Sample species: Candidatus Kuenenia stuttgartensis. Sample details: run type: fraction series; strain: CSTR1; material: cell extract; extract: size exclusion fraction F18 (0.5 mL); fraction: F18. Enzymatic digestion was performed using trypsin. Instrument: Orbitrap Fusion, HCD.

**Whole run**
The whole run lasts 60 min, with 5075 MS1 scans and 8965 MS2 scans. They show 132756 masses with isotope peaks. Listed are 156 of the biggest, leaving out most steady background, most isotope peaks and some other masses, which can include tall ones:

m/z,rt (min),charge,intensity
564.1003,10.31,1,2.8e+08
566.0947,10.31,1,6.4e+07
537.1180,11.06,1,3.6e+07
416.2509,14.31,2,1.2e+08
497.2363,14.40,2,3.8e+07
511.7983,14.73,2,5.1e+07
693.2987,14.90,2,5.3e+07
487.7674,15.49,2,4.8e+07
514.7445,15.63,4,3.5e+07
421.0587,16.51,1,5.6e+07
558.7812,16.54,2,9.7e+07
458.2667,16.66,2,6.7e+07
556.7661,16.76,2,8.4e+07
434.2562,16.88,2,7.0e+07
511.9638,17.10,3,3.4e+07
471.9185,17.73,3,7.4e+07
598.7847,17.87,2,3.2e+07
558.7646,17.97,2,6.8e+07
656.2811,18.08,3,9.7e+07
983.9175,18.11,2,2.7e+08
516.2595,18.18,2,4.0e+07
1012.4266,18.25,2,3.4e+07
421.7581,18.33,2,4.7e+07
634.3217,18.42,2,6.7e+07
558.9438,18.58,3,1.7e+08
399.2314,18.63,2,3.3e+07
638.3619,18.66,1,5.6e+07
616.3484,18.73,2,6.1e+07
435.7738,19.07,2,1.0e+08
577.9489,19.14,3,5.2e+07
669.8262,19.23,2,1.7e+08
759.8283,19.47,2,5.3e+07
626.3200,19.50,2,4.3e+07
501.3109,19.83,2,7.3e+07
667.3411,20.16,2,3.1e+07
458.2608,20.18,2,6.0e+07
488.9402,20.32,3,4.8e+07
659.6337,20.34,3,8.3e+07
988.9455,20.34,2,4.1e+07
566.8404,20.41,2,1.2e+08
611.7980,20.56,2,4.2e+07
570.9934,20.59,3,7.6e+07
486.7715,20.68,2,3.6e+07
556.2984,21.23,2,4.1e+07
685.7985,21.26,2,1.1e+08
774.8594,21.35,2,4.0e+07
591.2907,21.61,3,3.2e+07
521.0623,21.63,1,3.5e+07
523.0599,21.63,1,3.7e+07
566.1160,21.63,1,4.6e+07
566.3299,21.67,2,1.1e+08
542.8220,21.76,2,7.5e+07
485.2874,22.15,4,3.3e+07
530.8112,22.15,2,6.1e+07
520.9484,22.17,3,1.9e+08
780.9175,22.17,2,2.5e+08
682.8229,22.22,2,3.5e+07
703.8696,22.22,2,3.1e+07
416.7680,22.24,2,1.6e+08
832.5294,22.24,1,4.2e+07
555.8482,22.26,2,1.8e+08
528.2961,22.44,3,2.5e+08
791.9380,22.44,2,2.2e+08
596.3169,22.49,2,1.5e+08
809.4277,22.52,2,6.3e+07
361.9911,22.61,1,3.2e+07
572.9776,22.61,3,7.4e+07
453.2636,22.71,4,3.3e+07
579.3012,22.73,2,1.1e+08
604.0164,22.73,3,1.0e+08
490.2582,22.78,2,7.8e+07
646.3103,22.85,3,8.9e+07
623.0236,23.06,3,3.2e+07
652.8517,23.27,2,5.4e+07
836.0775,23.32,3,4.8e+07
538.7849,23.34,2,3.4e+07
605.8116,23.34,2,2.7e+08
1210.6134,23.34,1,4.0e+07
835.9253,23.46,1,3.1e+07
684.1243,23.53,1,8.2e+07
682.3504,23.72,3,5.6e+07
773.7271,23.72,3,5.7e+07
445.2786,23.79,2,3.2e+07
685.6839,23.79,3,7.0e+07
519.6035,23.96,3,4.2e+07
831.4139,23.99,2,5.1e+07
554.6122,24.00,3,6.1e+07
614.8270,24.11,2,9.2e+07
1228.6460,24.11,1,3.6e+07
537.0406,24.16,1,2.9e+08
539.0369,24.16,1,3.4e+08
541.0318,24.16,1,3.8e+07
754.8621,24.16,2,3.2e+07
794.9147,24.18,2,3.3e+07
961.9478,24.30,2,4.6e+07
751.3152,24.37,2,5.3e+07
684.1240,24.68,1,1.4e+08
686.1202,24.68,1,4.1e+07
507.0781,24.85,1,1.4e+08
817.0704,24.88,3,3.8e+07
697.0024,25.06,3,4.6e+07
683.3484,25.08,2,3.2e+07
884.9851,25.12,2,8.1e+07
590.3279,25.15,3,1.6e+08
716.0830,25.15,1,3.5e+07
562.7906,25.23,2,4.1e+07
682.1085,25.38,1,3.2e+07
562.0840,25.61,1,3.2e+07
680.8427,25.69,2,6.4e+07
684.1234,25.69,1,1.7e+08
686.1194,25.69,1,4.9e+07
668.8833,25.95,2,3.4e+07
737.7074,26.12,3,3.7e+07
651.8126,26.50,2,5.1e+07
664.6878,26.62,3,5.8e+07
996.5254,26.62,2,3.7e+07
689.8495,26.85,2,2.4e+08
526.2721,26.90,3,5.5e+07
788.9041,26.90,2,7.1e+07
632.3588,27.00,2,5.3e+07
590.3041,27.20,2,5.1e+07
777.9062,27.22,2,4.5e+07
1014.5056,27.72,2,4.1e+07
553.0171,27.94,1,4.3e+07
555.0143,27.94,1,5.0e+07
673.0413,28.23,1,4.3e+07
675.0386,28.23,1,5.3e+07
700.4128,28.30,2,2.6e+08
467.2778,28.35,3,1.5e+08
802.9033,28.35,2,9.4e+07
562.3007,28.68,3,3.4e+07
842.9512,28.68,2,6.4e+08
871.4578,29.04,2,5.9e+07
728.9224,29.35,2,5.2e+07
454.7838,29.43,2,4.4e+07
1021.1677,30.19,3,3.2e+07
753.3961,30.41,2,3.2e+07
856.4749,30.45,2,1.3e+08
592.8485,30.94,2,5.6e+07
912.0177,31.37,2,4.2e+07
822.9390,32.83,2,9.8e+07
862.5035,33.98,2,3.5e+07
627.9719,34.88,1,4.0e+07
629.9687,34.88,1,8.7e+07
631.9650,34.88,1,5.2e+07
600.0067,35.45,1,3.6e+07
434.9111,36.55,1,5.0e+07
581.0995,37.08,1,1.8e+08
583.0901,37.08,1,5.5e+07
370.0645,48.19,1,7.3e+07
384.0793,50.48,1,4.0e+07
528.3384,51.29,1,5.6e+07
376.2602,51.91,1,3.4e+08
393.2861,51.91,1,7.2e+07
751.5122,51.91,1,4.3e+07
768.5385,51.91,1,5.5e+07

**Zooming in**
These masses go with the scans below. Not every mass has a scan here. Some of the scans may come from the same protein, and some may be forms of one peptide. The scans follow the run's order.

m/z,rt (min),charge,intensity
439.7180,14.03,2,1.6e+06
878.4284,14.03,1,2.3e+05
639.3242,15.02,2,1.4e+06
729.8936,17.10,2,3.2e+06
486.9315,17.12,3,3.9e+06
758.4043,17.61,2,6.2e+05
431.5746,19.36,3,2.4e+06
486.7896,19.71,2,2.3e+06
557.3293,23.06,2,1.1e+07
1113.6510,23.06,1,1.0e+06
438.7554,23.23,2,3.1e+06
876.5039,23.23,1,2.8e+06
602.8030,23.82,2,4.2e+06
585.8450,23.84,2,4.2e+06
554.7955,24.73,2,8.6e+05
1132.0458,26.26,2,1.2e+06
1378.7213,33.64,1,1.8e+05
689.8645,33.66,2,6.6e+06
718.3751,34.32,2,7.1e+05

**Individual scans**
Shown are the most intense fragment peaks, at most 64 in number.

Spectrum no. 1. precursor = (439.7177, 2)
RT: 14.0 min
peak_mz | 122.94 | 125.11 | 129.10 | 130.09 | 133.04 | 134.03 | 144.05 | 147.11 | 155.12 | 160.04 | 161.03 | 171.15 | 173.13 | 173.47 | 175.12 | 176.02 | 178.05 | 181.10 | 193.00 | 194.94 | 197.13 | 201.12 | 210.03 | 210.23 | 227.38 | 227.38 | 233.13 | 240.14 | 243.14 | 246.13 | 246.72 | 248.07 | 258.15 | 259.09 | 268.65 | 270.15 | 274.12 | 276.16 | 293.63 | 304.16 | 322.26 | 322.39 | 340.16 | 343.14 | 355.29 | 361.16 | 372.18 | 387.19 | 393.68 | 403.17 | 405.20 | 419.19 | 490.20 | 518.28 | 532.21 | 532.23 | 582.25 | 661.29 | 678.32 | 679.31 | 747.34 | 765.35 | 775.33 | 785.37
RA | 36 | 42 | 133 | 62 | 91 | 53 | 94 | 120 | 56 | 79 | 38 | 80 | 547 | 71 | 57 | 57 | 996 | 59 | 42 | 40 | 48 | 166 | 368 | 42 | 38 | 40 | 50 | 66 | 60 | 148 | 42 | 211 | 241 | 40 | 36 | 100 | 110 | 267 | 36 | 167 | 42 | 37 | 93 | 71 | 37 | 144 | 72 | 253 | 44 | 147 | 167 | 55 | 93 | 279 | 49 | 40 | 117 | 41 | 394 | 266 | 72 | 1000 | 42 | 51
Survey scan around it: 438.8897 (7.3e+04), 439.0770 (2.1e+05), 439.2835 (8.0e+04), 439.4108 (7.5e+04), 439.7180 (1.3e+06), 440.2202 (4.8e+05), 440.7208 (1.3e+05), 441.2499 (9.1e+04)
Shortlist: {"LSC[Carbamidomethyl]LEEK": "confident"}
Protein: Similar to catabolite gene activator (CAMP receptor protein, cAMP-regulatory protein) (crp, Q1PVG3, Kuenenia stuttgartiensis)
Marked peaks: {"765.35": "y6", "173.13": "a2", "678.32": "y5", "518.28": "y4", "276.16": "y2", "387.19": "y3-H2O", "258.15": "y2-H2O", "248.07": "int SC[Carbamidomethyl]", "405.20": "y3", "201.12": "b2", "246.13": "int C[Carbamidomethyl]L-CO", "403.17": "int C[Carbamidomethyl]LE", "361.16": "b3", "129.10": "y1-H2O", "147.11": "y1", "274.12": "int C[Carbamidomethyl]L", "490.20": "int SC[Carbamidomethyl]LE", "133.04": "Imm-C(cam)", "747.34": "y6-H2O", "372.18": "int LEE", "343.14": "b3-H2O", "130.09": "y1-NH3", "243.14": "int LE", "532.21": "int C[Carbamidomethyl]LEE", "661.29": "y5-NH3", "259.09": "int EE"}

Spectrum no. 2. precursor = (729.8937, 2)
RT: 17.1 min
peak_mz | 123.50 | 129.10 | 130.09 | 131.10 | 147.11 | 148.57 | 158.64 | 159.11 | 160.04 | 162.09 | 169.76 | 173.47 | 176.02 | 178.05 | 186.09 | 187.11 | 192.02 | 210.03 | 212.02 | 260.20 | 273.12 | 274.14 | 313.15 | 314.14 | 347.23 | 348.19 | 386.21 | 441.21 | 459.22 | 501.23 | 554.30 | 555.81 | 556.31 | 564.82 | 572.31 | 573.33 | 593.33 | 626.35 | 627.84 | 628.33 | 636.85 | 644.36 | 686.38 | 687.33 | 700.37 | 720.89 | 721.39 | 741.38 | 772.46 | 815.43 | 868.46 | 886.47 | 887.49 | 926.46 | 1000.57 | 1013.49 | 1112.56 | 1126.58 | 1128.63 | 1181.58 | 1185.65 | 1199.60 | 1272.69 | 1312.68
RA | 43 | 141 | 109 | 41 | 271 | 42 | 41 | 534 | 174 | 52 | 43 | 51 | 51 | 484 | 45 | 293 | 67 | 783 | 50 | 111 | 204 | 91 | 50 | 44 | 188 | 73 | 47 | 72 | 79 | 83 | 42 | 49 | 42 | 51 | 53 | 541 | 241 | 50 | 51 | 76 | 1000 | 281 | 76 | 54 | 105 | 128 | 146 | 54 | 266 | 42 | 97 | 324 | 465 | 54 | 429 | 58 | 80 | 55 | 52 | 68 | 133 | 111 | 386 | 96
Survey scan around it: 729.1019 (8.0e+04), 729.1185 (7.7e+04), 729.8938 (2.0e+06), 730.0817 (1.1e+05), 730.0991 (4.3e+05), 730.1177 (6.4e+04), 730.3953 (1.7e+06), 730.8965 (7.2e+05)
Shortlist: {"SVSGQLDKAPESIK": "confident"}
Protein: Similar to catabolite gene activator (CAMP receptor protein, cAMP-regulatory protein) (crp, Q1PVG3, Kuenenia stuttgartiensis)
Marked peaks: {"636.85": "y12(2+)", "573.33": "y5", "159.11": "a2", "887.49": "y8", "1000.57": "y9", "1272.69": "y12", "886.47": "b9", "187.11": "b2", "644.36": "y6", "147.11": "y1", "772.46": "y7", "593.33": "y11(2+)", "273.12": "int SGQ", "347.23": "y3", "721.39": "precursor-NH3(2+)", "129.10": "y1-H2O", "1185.65": "y11", "720.89": "precursor-H2O(2+)", "1199.60": "b12", "260.20": "y2", "130.09": "y1-NH3", "868.46": "b9-H2O", "1312.68": "b13", "274.14": "b3", "1112.56": "b11", "459.22": "b5", "686.38": "y13(2+)", "628.33": "y12-NH3(2+)", "441.21": "b5-H2O", "1181.58": "b12-H2O", "687.33": "b7", "572.31": "b6", "1128.63": "y10", "627.84": "y12-H2O(2+)", "564.82": "y10(2+)", "313.15": "b4-H2O", "626.35": "y6-H2O", "555.81": "y10-H2O(2+)", "386.21": "int SGQL", "186.09": "int GQ", "314.14": "int PES", "556.31": "y5-NH3", "554.30": "b6-H2O", "815.43": "b8"}

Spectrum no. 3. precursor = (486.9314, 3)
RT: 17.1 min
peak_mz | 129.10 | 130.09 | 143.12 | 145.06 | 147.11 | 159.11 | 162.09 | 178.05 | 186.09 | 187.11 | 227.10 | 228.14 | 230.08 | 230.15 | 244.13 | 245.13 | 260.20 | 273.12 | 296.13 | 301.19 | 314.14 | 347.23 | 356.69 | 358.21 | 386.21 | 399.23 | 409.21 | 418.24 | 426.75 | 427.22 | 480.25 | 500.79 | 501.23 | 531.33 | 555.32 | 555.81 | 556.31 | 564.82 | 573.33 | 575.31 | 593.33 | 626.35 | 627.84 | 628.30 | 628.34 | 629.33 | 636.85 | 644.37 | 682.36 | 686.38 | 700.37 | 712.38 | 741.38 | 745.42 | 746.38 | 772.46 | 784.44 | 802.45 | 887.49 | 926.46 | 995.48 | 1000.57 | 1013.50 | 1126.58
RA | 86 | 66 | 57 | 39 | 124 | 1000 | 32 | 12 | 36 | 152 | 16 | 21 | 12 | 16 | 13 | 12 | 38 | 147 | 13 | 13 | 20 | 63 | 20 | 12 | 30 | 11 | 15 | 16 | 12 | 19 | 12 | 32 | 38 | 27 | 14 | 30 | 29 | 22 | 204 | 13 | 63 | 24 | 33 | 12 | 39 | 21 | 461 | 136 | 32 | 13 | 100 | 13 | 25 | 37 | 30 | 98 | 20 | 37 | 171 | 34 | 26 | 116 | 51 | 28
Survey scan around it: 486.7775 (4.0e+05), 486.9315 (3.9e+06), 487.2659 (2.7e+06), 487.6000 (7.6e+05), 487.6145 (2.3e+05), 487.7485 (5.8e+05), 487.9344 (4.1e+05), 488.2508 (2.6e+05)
The same neutral mass as scan 2, in a different charge state and at about the same time. Recurring here: that scan's y6, y7, y8, y9, y10(2+), y11(2+), y12(2+) and y13(2+).
Shortlist: {"SVSGQLDKAPESIK": "confident"}
Protein: Similar to catabolite gene activator (CAMP receptor protein, cAMP-regulatory protein) (crp, Q1PVG3, Kuenenia stuttgartiensis)
Marked peaks: {"159.11": "a2", "636.85": "y12(2+)", "573.33": "y5", "887.49": "y8", "187.11": "b2", "273.12": "int SGQ", "644.37": "y6", "147.11": "y1", "1000.57": "y9", "772.46": "y7", "129.10": "y1-H2O", "130.09": "y1-NH3", "347.23": "y3", "593.33": "y11(2+)", "628.34": "y12-NH3(2+)", "145.06": "int SG", "260.20": "y2", "186.09": "int GQ", "627.84": "y12-H2O(2+)", "500.79": "y9(2+)", "386.21": "int SGQL", "555.81": "y10-H2O(2+)", "626.35": "y6-H2O", "564.82": "y10(2+)", "314.14": "int PES", "427.22": "int PESI", "227.10": "int PE", "555.32": "y5-H2O", "686.38": "y13(2+)", "244.13": "int DK", "296.13": "int PES-H2O"}

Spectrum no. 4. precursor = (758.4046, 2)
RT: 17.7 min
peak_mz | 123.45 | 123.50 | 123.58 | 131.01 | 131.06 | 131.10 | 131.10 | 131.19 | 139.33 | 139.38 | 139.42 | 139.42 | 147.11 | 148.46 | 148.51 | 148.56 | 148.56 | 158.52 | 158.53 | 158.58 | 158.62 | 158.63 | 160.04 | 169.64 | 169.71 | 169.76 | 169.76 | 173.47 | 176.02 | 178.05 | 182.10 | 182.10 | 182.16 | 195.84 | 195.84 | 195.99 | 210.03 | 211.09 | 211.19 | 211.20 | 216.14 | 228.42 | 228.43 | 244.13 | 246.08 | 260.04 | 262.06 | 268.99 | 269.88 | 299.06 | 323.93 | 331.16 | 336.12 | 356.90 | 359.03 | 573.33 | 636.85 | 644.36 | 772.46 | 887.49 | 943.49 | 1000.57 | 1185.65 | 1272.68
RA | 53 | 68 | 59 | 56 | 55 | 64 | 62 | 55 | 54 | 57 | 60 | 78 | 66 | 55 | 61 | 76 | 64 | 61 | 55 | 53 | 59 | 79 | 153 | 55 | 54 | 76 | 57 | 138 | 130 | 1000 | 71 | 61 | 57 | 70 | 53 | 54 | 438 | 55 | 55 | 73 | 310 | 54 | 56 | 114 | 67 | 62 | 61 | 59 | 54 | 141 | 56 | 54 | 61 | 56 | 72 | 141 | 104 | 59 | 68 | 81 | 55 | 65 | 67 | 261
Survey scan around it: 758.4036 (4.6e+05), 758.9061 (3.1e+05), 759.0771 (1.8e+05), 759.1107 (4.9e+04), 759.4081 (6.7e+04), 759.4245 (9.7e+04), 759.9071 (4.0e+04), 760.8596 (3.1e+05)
Against scan 2, this peptide measures about 57.02 Da heavier. Recurring here: scan 2's y5, y6, y7, y8, y9, y11, y12 and y12(2+). Shifted by that mass: that scan's b2 to 244.13, b3 to 331.16, b9 to 943.49.
Shortlist: {"[Carbamidomethyl]-SVSGQLDKAPESIK": "likely"}
Protein: Similar to catabolite gene activator (CAMP receptor protein, cAMP-regulatory protein) (crp, Q1PVG3, Kuenenia stuttgartiensis), if the peptide is right
Marked peaks: {"216.14": "a2", "1272.68": "y12", "573.33": "y5", "244.13": "b2", "636.85": "y12(2+)", "887.49": "y8", "772.46": "y7", "1185.65": "y11", "147.11": "y1", "1000.57": "y9", "644.36": "y6", "943.49": "b9", "331.16": "b3"}

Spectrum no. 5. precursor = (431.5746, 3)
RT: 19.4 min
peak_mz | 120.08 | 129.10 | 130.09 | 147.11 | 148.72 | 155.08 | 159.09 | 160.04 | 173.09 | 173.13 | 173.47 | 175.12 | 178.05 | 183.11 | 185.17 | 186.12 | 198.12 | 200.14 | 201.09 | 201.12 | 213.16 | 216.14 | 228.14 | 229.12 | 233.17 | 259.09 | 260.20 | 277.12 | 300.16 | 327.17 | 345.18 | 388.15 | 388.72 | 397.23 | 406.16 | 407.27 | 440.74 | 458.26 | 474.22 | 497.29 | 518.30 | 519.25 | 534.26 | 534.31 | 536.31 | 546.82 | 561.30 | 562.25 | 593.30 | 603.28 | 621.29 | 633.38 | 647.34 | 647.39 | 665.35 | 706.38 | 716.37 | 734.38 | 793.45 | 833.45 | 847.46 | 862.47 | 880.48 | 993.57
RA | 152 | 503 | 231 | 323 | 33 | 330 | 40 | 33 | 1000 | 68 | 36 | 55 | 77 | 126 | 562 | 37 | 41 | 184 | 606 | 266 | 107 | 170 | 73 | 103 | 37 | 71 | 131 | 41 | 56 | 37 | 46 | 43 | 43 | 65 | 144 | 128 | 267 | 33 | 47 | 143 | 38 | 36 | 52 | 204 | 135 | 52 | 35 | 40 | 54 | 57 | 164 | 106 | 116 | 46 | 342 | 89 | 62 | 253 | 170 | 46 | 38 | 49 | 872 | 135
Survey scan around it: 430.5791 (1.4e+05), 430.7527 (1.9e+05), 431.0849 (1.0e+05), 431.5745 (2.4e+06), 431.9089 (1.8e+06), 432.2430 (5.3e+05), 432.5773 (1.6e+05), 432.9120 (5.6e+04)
Shortlist: {"AEVISKEEFIK": "confident"}
Protein: Similar to catabolite gene activator (CAMP receptor protein, cAMP-regulatory protein) (crp, Q1PVG3, Kuenenia stuttgartiensis)
Marked peaks: {"173.09": "a2", "880.48": "y7", "201.09": "b2", "185.17": "int VI-CO", "129.10": "y1-H2O", "665.35": "y5", "147.11": "y1", "440.74": "y7(2+)", "201.12": "int IS", "130.09": "y1-NH3", "216.14": "int SK", "793.45": "y6", "120.08": "Imm-F", "406.16": "int EEF", "497.29": "y8(2+)", "993.57": "y8", "536.31": "y4", "260.20": "y2", "407.27": "y3", "183.11": "int IS-H2O", "647.34": "y5-H2O", "213.16": "int VI", "229.12": "int EV", "259.09": "int EE", "173.13": "int IS-CO", "397.23": "y6(2+)", "300.16": "b3", "534.26": "int KEEF", "546.82": "y9(2+)", "862.47": "y7-H2O", "474.22": "int SKEE", "345.18": "int SKE", "388.72": "y6-NH3(2+)", "388.15": "int EEF-H2O", "198.12": "int SK-H2O", "277.12": "int EF", "518.30": "y4-H2O", "327.17": "int SKE-H2O", "519.25": "int EEFI", "458.26": "int ISKE"}

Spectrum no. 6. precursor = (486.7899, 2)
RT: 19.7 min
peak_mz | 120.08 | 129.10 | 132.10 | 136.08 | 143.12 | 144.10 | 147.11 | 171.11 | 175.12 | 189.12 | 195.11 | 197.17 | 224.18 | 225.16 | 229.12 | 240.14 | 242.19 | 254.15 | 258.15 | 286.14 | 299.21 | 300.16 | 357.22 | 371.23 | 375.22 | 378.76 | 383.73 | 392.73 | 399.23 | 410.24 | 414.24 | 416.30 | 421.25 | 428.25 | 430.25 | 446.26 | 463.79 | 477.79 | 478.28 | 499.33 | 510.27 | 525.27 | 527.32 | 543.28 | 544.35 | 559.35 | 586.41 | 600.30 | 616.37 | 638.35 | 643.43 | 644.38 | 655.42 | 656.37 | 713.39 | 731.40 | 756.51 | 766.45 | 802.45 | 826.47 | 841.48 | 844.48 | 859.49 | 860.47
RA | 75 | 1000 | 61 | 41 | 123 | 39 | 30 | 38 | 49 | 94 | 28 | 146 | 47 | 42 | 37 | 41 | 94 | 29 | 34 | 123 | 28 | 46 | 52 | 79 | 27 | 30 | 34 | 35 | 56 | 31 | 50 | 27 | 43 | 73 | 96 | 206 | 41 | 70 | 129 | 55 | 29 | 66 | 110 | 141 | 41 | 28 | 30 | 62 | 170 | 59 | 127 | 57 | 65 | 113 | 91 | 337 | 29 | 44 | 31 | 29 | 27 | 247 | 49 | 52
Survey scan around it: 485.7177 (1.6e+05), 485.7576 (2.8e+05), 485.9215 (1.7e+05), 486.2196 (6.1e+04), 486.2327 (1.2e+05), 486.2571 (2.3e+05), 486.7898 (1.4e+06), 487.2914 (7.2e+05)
Shortlist: {"KLDGLKEGI": "confident"}
Protein: Similar to catabolite gene activator (CAMP receptor protein, cAMP-regulatory protein) (crp, Q1PVG3, Kuenenia stuttgartiensis)
Marked peaks: {"731.40": "y7", "844.48": "y8", "446.26": "y4", "616.37": "y6", "478.28": "precursor-NH3(2+)", "286.14": "int LDG", "527.32": "b5", "189.12": "y2", "242.19": "b2", "713.39": "y7-H2O", "371.23": "int LKE", "428.25": "y4-H2O", "477.79": "precursor-H2O(2+)", "655.42": "b6", "132.10": "y1", "399.23": "int LDGL", "499.33": "a5", "357.22": "b3", "414.24": "b4", "224.18": "b2-H2O", "300.16": "y3-H2O", "766.45": "b7-H2O", "421.25": "b8(2+)", "225.16": "b2-NH3", "240.14": "int KE-H2O", "171.11": "y2-H2O", "229.12": "int LD", "392.73": "b7(2+)", "258.15": "int KE", "383.73": "b7-H2O(2+)", "826.47": "y8-H2O", "299.21": "int GLK", "559.35": "y5", "841.48": "b8"}

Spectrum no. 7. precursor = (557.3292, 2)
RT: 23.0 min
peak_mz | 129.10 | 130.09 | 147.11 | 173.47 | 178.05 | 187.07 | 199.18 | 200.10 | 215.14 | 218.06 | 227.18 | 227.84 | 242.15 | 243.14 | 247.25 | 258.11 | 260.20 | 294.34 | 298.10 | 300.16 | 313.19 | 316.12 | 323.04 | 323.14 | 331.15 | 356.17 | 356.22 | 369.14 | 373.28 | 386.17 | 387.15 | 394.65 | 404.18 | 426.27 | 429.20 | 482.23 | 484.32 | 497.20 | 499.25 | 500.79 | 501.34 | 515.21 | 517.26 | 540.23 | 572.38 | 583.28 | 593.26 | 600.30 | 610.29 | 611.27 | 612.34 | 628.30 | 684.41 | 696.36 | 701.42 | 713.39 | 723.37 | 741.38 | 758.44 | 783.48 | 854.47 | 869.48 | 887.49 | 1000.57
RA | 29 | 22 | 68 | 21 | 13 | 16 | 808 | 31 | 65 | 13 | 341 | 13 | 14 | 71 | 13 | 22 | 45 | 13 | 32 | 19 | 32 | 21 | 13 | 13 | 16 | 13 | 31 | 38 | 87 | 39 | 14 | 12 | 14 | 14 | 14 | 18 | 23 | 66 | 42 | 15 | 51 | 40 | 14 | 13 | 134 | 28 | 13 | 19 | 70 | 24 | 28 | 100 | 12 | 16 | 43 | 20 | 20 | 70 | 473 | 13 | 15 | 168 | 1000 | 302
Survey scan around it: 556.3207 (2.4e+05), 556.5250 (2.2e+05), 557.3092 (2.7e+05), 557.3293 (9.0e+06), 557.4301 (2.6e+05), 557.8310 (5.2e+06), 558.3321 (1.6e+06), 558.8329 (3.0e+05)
Shortlist: {"ILEGEAQLLK": "confident"}
Protein: Similar to catabolite gene activator (CAMP receptor protein, cAMP-regulatory protein) (crp, Q1PVG3, Kuenenia stuttgartiensis)
Marked peaks: {"887.49": "y8", "199.18": "a2", "758.44": "y7", "227.18": "b2", "1000.57": "y9", "869.48": "y8-H2O", "572.38": "y5", "373.28": "y3", "243.14": "int LE", "741.38": "b7", "147.11": "y1", "215.14": "int LE-CO", "501.34": "y4", "260.20": "y2", "701.42": "y6", "386.17": "int GEAQ", "298.10": "int EGE-H2O", "313.19": "int AQL", "200.10": "int AQ", "356.22": "b3", "129.10": "y1-H2O", "484.32": "y4-NH3", "258.11": "int GEA", "130.09": "y1-NH3", "316.12": "int EGE", "713.39": "a7", "723.37": "b7-H2O", "300.16": "int LEG", "187.07": "int EG", "500.79": "y9(2+)", "854.47": "b8", "242.15": "int QL", "387.15": "int EGEA", "429.20": "int LEGE", "426.27": "int AQLL"}

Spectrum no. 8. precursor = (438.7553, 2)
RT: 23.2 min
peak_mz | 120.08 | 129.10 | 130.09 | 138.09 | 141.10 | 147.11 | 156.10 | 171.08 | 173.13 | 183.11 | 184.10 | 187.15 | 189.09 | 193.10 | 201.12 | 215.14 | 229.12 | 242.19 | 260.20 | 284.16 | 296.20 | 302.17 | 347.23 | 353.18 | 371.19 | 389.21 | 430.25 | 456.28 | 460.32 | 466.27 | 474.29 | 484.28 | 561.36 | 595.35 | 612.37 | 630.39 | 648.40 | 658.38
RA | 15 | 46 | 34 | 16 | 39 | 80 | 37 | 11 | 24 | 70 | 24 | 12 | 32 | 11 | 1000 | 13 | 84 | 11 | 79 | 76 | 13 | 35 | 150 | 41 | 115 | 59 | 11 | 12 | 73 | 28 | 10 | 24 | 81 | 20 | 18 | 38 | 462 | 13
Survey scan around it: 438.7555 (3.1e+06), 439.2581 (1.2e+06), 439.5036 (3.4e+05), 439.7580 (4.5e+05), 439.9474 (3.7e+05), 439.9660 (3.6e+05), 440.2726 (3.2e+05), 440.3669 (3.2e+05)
Shortlist: {"DLSTLSLK": "confident"}
Protein: Similar to catabolite gene activator (CAMP receptor protein, cAMP-regulatory protein) (crp, Q1PVG3, Kuenenia stuttgartiensis)
Marked peaks: {"201.12": "a2", "648.40": "y6", "347.23": "y3", "229.12": "b2", "561.36": "y5", "147.11": "y1", "260.20": "y2", "284.16": "int LST-H2O", "460.32": "y4", "389.21": "int STLS", "129.10": "y1-H2O", "630.39": "y6-H2O", "302.17": "int LST", "130.09": "y1-NH3", "189.09": "int ST", "215.14": "int TL", "187.15": "int TL-CO", "242.19": "y2-H2O", "171.08": "int ST-H2O", "430.25": "precursor-NH3(2+)"}

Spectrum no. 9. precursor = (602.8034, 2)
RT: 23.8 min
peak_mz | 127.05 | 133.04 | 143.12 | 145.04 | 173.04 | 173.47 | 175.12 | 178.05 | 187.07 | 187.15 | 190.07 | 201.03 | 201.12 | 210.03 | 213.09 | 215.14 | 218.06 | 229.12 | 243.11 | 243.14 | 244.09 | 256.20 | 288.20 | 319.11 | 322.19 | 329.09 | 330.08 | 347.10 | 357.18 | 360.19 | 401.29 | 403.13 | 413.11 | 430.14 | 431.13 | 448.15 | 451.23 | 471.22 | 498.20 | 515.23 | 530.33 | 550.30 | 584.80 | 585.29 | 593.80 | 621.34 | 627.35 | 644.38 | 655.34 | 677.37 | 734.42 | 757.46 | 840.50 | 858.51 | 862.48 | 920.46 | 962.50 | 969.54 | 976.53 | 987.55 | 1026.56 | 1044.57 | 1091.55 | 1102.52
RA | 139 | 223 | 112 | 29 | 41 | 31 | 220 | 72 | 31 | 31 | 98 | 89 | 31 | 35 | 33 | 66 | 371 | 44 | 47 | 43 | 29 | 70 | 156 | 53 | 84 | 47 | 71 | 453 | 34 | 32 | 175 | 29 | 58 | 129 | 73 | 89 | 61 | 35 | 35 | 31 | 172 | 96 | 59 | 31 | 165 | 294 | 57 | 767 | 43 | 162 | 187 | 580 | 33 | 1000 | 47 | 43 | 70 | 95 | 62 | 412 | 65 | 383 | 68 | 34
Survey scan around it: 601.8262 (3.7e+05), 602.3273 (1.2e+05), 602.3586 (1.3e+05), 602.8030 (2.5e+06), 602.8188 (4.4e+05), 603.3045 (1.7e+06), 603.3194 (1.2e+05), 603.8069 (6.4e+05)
Shortlist: {"C[Carbamidomethyl]GETLNEILR": "confident"}
Protein: Similar to catabolite gene activator (CAMP receptor protein, cAMP-regulatory protein) (crp, Q1PVG3, Kuenenia stuttgartiensis)
Marked peaks: {"858.51": "y7", "644.38": "y5", "757.46": "y6", "347.10": "b3", "987.55": "y8", "1044.57": "y9", "218.06": "b2", "133.04": "a1", "175.12": "y1", "401.29": "y3", "530.33": "y4", "593.80": "precursor-H2O(2+)", "288.20": "y2", "430.14": "b4-H2O", "190.07": "a2", "969.54": "y8-H2O", "448.15": "b4", "215.14": "int TL", "1026.56": "y9-H2O", "627.35": "y5-NH3", "319.11": "a3", "329.09": "b3-H2O", "243.14": "int EI", "357.18": "int LNE", "840.50": "y7-H2O", "187.07": "int GE", "187.15": "int TL-CO", "244.09": "int NE"}

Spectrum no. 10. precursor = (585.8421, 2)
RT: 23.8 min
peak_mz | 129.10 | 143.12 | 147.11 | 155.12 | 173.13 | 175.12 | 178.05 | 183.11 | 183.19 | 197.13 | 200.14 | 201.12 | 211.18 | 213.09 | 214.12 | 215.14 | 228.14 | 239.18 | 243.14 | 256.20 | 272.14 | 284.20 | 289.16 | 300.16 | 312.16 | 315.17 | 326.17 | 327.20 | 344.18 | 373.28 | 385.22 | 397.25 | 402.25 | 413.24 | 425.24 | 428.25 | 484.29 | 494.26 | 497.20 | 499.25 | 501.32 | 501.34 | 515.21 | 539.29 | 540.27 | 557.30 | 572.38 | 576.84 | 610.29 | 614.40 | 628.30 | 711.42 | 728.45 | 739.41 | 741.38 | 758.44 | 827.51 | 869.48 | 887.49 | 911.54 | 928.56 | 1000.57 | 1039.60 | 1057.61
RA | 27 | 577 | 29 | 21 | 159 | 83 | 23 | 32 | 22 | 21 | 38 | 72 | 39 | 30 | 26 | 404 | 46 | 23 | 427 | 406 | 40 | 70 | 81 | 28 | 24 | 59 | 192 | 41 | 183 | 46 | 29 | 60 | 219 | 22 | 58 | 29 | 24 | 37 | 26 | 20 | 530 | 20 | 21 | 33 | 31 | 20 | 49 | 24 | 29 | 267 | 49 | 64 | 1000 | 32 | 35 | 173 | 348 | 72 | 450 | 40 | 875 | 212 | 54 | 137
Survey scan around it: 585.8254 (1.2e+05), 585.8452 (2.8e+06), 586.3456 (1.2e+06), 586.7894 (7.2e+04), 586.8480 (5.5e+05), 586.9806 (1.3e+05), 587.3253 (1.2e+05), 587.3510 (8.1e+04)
Compared with scan 7, the neutral mass is about 57.03 Da heavier. Recurring here: scan 7's y1, y3, y4, y5, y7, y8 and y9. Shifted by that mass: scan 7's b2 to 284.20, b3 to 413.24.
Shortlist: {"[Carbamidomethyl]-ILEGEAQLLK": "likely"}
Protein: Similar to catabolite gene activator (CAMP receptor protein, cAMP-regulatory protein) (crp, Q1PVG3, Kuenenia stuttgartiensis), if the peptide is right
Marked peaks: {"143.12": "a1", "887.49": "y8", "256.20": "a2", "1000.57": "y9", "758.44": "y7", "869.48": "y8-H2O", "284.20": "b2", "572.38": "y5", "373.28": "y3", "147.11": "y1", "300.16": "int LEG", "129.10": "y1-H2O", "576.84": "precursor-H2O(2+)", "413.24": "b3", "501.34": "y4"}

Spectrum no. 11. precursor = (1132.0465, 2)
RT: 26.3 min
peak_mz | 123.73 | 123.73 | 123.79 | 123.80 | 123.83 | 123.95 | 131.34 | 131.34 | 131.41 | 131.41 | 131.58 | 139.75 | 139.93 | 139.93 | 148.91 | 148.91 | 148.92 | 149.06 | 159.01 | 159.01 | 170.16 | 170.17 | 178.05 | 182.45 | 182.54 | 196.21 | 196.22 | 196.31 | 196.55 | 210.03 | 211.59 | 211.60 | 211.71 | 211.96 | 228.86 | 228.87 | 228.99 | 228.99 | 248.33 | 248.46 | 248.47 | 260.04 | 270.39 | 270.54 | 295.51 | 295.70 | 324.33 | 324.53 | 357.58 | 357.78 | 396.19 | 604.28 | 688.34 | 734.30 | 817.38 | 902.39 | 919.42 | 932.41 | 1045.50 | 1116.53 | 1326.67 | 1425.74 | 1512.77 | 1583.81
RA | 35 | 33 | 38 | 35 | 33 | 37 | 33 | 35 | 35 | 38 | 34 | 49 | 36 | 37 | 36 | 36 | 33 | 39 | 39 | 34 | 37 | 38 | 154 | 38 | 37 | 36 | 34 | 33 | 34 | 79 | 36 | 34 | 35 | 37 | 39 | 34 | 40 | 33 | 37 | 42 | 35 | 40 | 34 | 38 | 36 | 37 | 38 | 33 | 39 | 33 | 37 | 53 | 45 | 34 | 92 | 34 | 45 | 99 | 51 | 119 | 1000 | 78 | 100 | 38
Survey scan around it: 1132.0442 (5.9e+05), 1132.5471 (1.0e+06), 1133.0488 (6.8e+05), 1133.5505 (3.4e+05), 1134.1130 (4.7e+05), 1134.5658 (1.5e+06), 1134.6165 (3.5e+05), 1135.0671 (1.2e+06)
Shortlist: unidentified

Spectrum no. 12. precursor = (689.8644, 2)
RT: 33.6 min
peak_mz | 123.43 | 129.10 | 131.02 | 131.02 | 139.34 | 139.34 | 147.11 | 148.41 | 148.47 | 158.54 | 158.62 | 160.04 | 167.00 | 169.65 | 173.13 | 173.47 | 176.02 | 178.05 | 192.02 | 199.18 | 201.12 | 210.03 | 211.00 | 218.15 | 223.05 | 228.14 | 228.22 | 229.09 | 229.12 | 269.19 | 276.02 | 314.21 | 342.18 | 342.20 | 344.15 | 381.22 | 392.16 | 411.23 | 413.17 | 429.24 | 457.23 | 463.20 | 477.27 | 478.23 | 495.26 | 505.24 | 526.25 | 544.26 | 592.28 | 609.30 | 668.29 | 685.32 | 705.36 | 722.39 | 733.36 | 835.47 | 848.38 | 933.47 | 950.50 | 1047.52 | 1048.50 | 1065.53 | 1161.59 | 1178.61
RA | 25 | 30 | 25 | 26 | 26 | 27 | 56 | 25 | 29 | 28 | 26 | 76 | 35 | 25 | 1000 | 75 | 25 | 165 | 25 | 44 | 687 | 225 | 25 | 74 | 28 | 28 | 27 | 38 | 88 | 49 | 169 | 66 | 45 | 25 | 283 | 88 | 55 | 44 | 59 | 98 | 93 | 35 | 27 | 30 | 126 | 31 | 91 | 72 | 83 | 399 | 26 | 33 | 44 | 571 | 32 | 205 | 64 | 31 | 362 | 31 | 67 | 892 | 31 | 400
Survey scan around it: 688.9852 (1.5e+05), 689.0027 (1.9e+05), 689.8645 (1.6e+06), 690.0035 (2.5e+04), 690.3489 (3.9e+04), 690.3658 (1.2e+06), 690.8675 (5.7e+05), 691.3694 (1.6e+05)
Shortlist: {"SLIDDIINNYAK": "confident"}
Protein: Similar to catabolite gene activator (CAMP receptor protein, cAMP-regulatory protein) (crp, Q1PVG3, Kuenenia stuttgartiensis)
Marked peaks: {"173.13": "a2", "1065.53": "y9", "201.12": "b2", "722.39": "y6", "1178.61": "y10", "609.30": "y5", "950.50": "y8", "344.15": "int IDD", "835.47": "y7", "495.26": "y4", "429.24": "b4", "457.23": "int LIDD", "526.25": "b5-H2O", "381.22": "y3", "229.12": "int ID", "592.28": "y5-NH3", "218.15": "y2", "544.26": "b5", "1048.50": "y9-NH3", "314.21": "b3", "147.11": "y1", "392.16": "int NNY", "342.18": "int INN", "705.36": "y6-NH3", "411.23": "b4-H2O", "229.09": "int NN", "463.20": "int NNYA", "1161.59": "b10", "1047.52": "y9-H2O", "933.47": "y8-NH3", "505.24": "int INNY", "129.10": "y1-H2O", "478.23": "y4-NH3", "228.14": "int IN", "342.20": "int LID"}

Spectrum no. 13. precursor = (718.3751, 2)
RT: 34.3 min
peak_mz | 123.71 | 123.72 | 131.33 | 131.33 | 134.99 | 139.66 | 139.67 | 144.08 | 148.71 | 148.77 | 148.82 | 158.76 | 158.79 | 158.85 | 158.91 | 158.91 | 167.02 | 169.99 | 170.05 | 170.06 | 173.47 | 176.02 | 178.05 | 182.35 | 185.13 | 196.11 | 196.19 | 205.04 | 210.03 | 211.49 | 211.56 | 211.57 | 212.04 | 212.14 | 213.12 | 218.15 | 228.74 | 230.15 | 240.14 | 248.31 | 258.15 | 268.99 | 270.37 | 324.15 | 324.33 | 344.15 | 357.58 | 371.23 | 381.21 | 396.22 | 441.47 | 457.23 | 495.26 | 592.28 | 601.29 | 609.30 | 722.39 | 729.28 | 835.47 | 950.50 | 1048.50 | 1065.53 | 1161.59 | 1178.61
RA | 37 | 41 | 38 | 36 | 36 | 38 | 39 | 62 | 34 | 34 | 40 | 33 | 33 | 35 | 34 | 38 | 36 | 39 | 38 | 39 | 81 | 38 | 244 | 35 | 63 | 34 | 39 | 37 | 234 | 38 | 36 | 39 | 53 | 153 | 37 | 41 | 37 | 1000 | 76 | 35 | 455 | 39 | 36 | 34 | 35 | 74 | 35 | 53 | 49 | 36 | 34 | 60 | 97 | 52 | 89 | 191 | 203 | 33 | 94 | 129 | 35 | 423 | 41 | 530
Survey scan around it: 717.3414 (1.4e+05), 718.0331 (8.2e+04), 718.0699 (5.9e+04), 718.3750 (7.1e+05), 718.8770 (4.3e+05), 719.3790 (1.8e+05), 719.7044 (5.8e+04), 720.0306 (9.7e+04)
Against scan 12, the neutral mass is about 57.02 Da heavier. Shared peaks include scan 12's y3, y4, y5, y6, y7, y8, y9 and y10. Shifted by that mass: that scan's b2 to 258.15, b3 to 371.23, b5 to 601.29.
Shortlist: {"[Carbamidomethyl]-SLIDDIINNYAK": "likely"}
Protein: Similar to catabolite gene activator (CAMP receptor protein, cAMP-regulatory protein) (crp, Q1PVG3, Kuenenia stuttgartiensis), if the peptide is right
Marked peaks: {"230.15": "a2", "1178.61": "y10", "258.15": "b2", "1065.53": "y9", "722.39": "y6", "609.30": "y5", "950.50": "y8", "495.26": "y4", "835.47": "y7", "601.29": "b5", "240.14": "b2-H2O", "344.15": "int IDD", "457.23": "int LIDD", "371.23": "b3", "592.28": "y5-NH3", "381.21": "y3", "1161.59": "y10-NH3", "218.15": "y2", "1048.50": "y9-NH3"}

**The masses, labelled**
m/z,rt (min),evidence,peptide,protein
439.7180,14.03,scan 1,LSC[Carbamidomethyl]LEEK,crp
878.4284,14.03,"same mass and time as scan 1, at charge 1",LSC[Carbamidomethyl]LEEK,crp
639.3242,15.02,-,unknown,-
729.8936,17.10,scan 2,SVSGQLDKAPESIK,crp
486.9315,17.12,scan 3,SVSGQLDKAPESIK,crp
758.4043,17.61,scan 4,[Carbamidomethyl]-SVSGQLDKAPESIK (uncertain),"crp, if the peptide is right"
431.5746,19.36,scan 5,AEVISKEEFIK,crp
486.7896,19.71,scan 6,KLDGLKEGI,crp
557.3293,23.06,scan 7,ILEGEAQLLK,crp
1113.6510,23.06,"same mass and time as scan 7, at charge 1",ILEGEAQLLK,crp
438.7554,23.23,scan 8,DLSTLSLK,crp
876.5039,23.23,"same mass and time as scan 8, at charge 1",DLSTLSLK,crp
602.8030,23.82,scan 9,C[Carbamidomethyl]GETLNEILR,crp
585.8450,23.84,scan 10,[Carbamidomethyl]-ILEGEAQLLK (uncertain),"crp, if the peptide is right"
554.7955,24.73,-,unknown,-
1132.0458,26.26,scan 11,unknown,-
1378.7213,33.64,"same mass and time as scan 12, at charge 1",SLIDDIINNYAK,crp
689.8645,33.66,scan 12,SLIDDIINNYAK,crp
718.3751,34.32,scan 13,[Carbamidomethyl]-SLIDDIINNYAK (uncertain),"crp, if the peptide is right"

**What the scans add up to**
- Scans 1, 2, 3, 5, 6, 7, 8, 9 and 12: 8 peptides of Similar to catabolite gene activator (CAMP receptor protein, cAMP-regulatory protein) (crp, Q1PVG3, Kuenenia stuttgartiensis). These scans cover residues 25-34, 55-61, 75-85, 126-147 and 152-182 of its 182 residues. Scans 4, 10 and 13 may belong here too.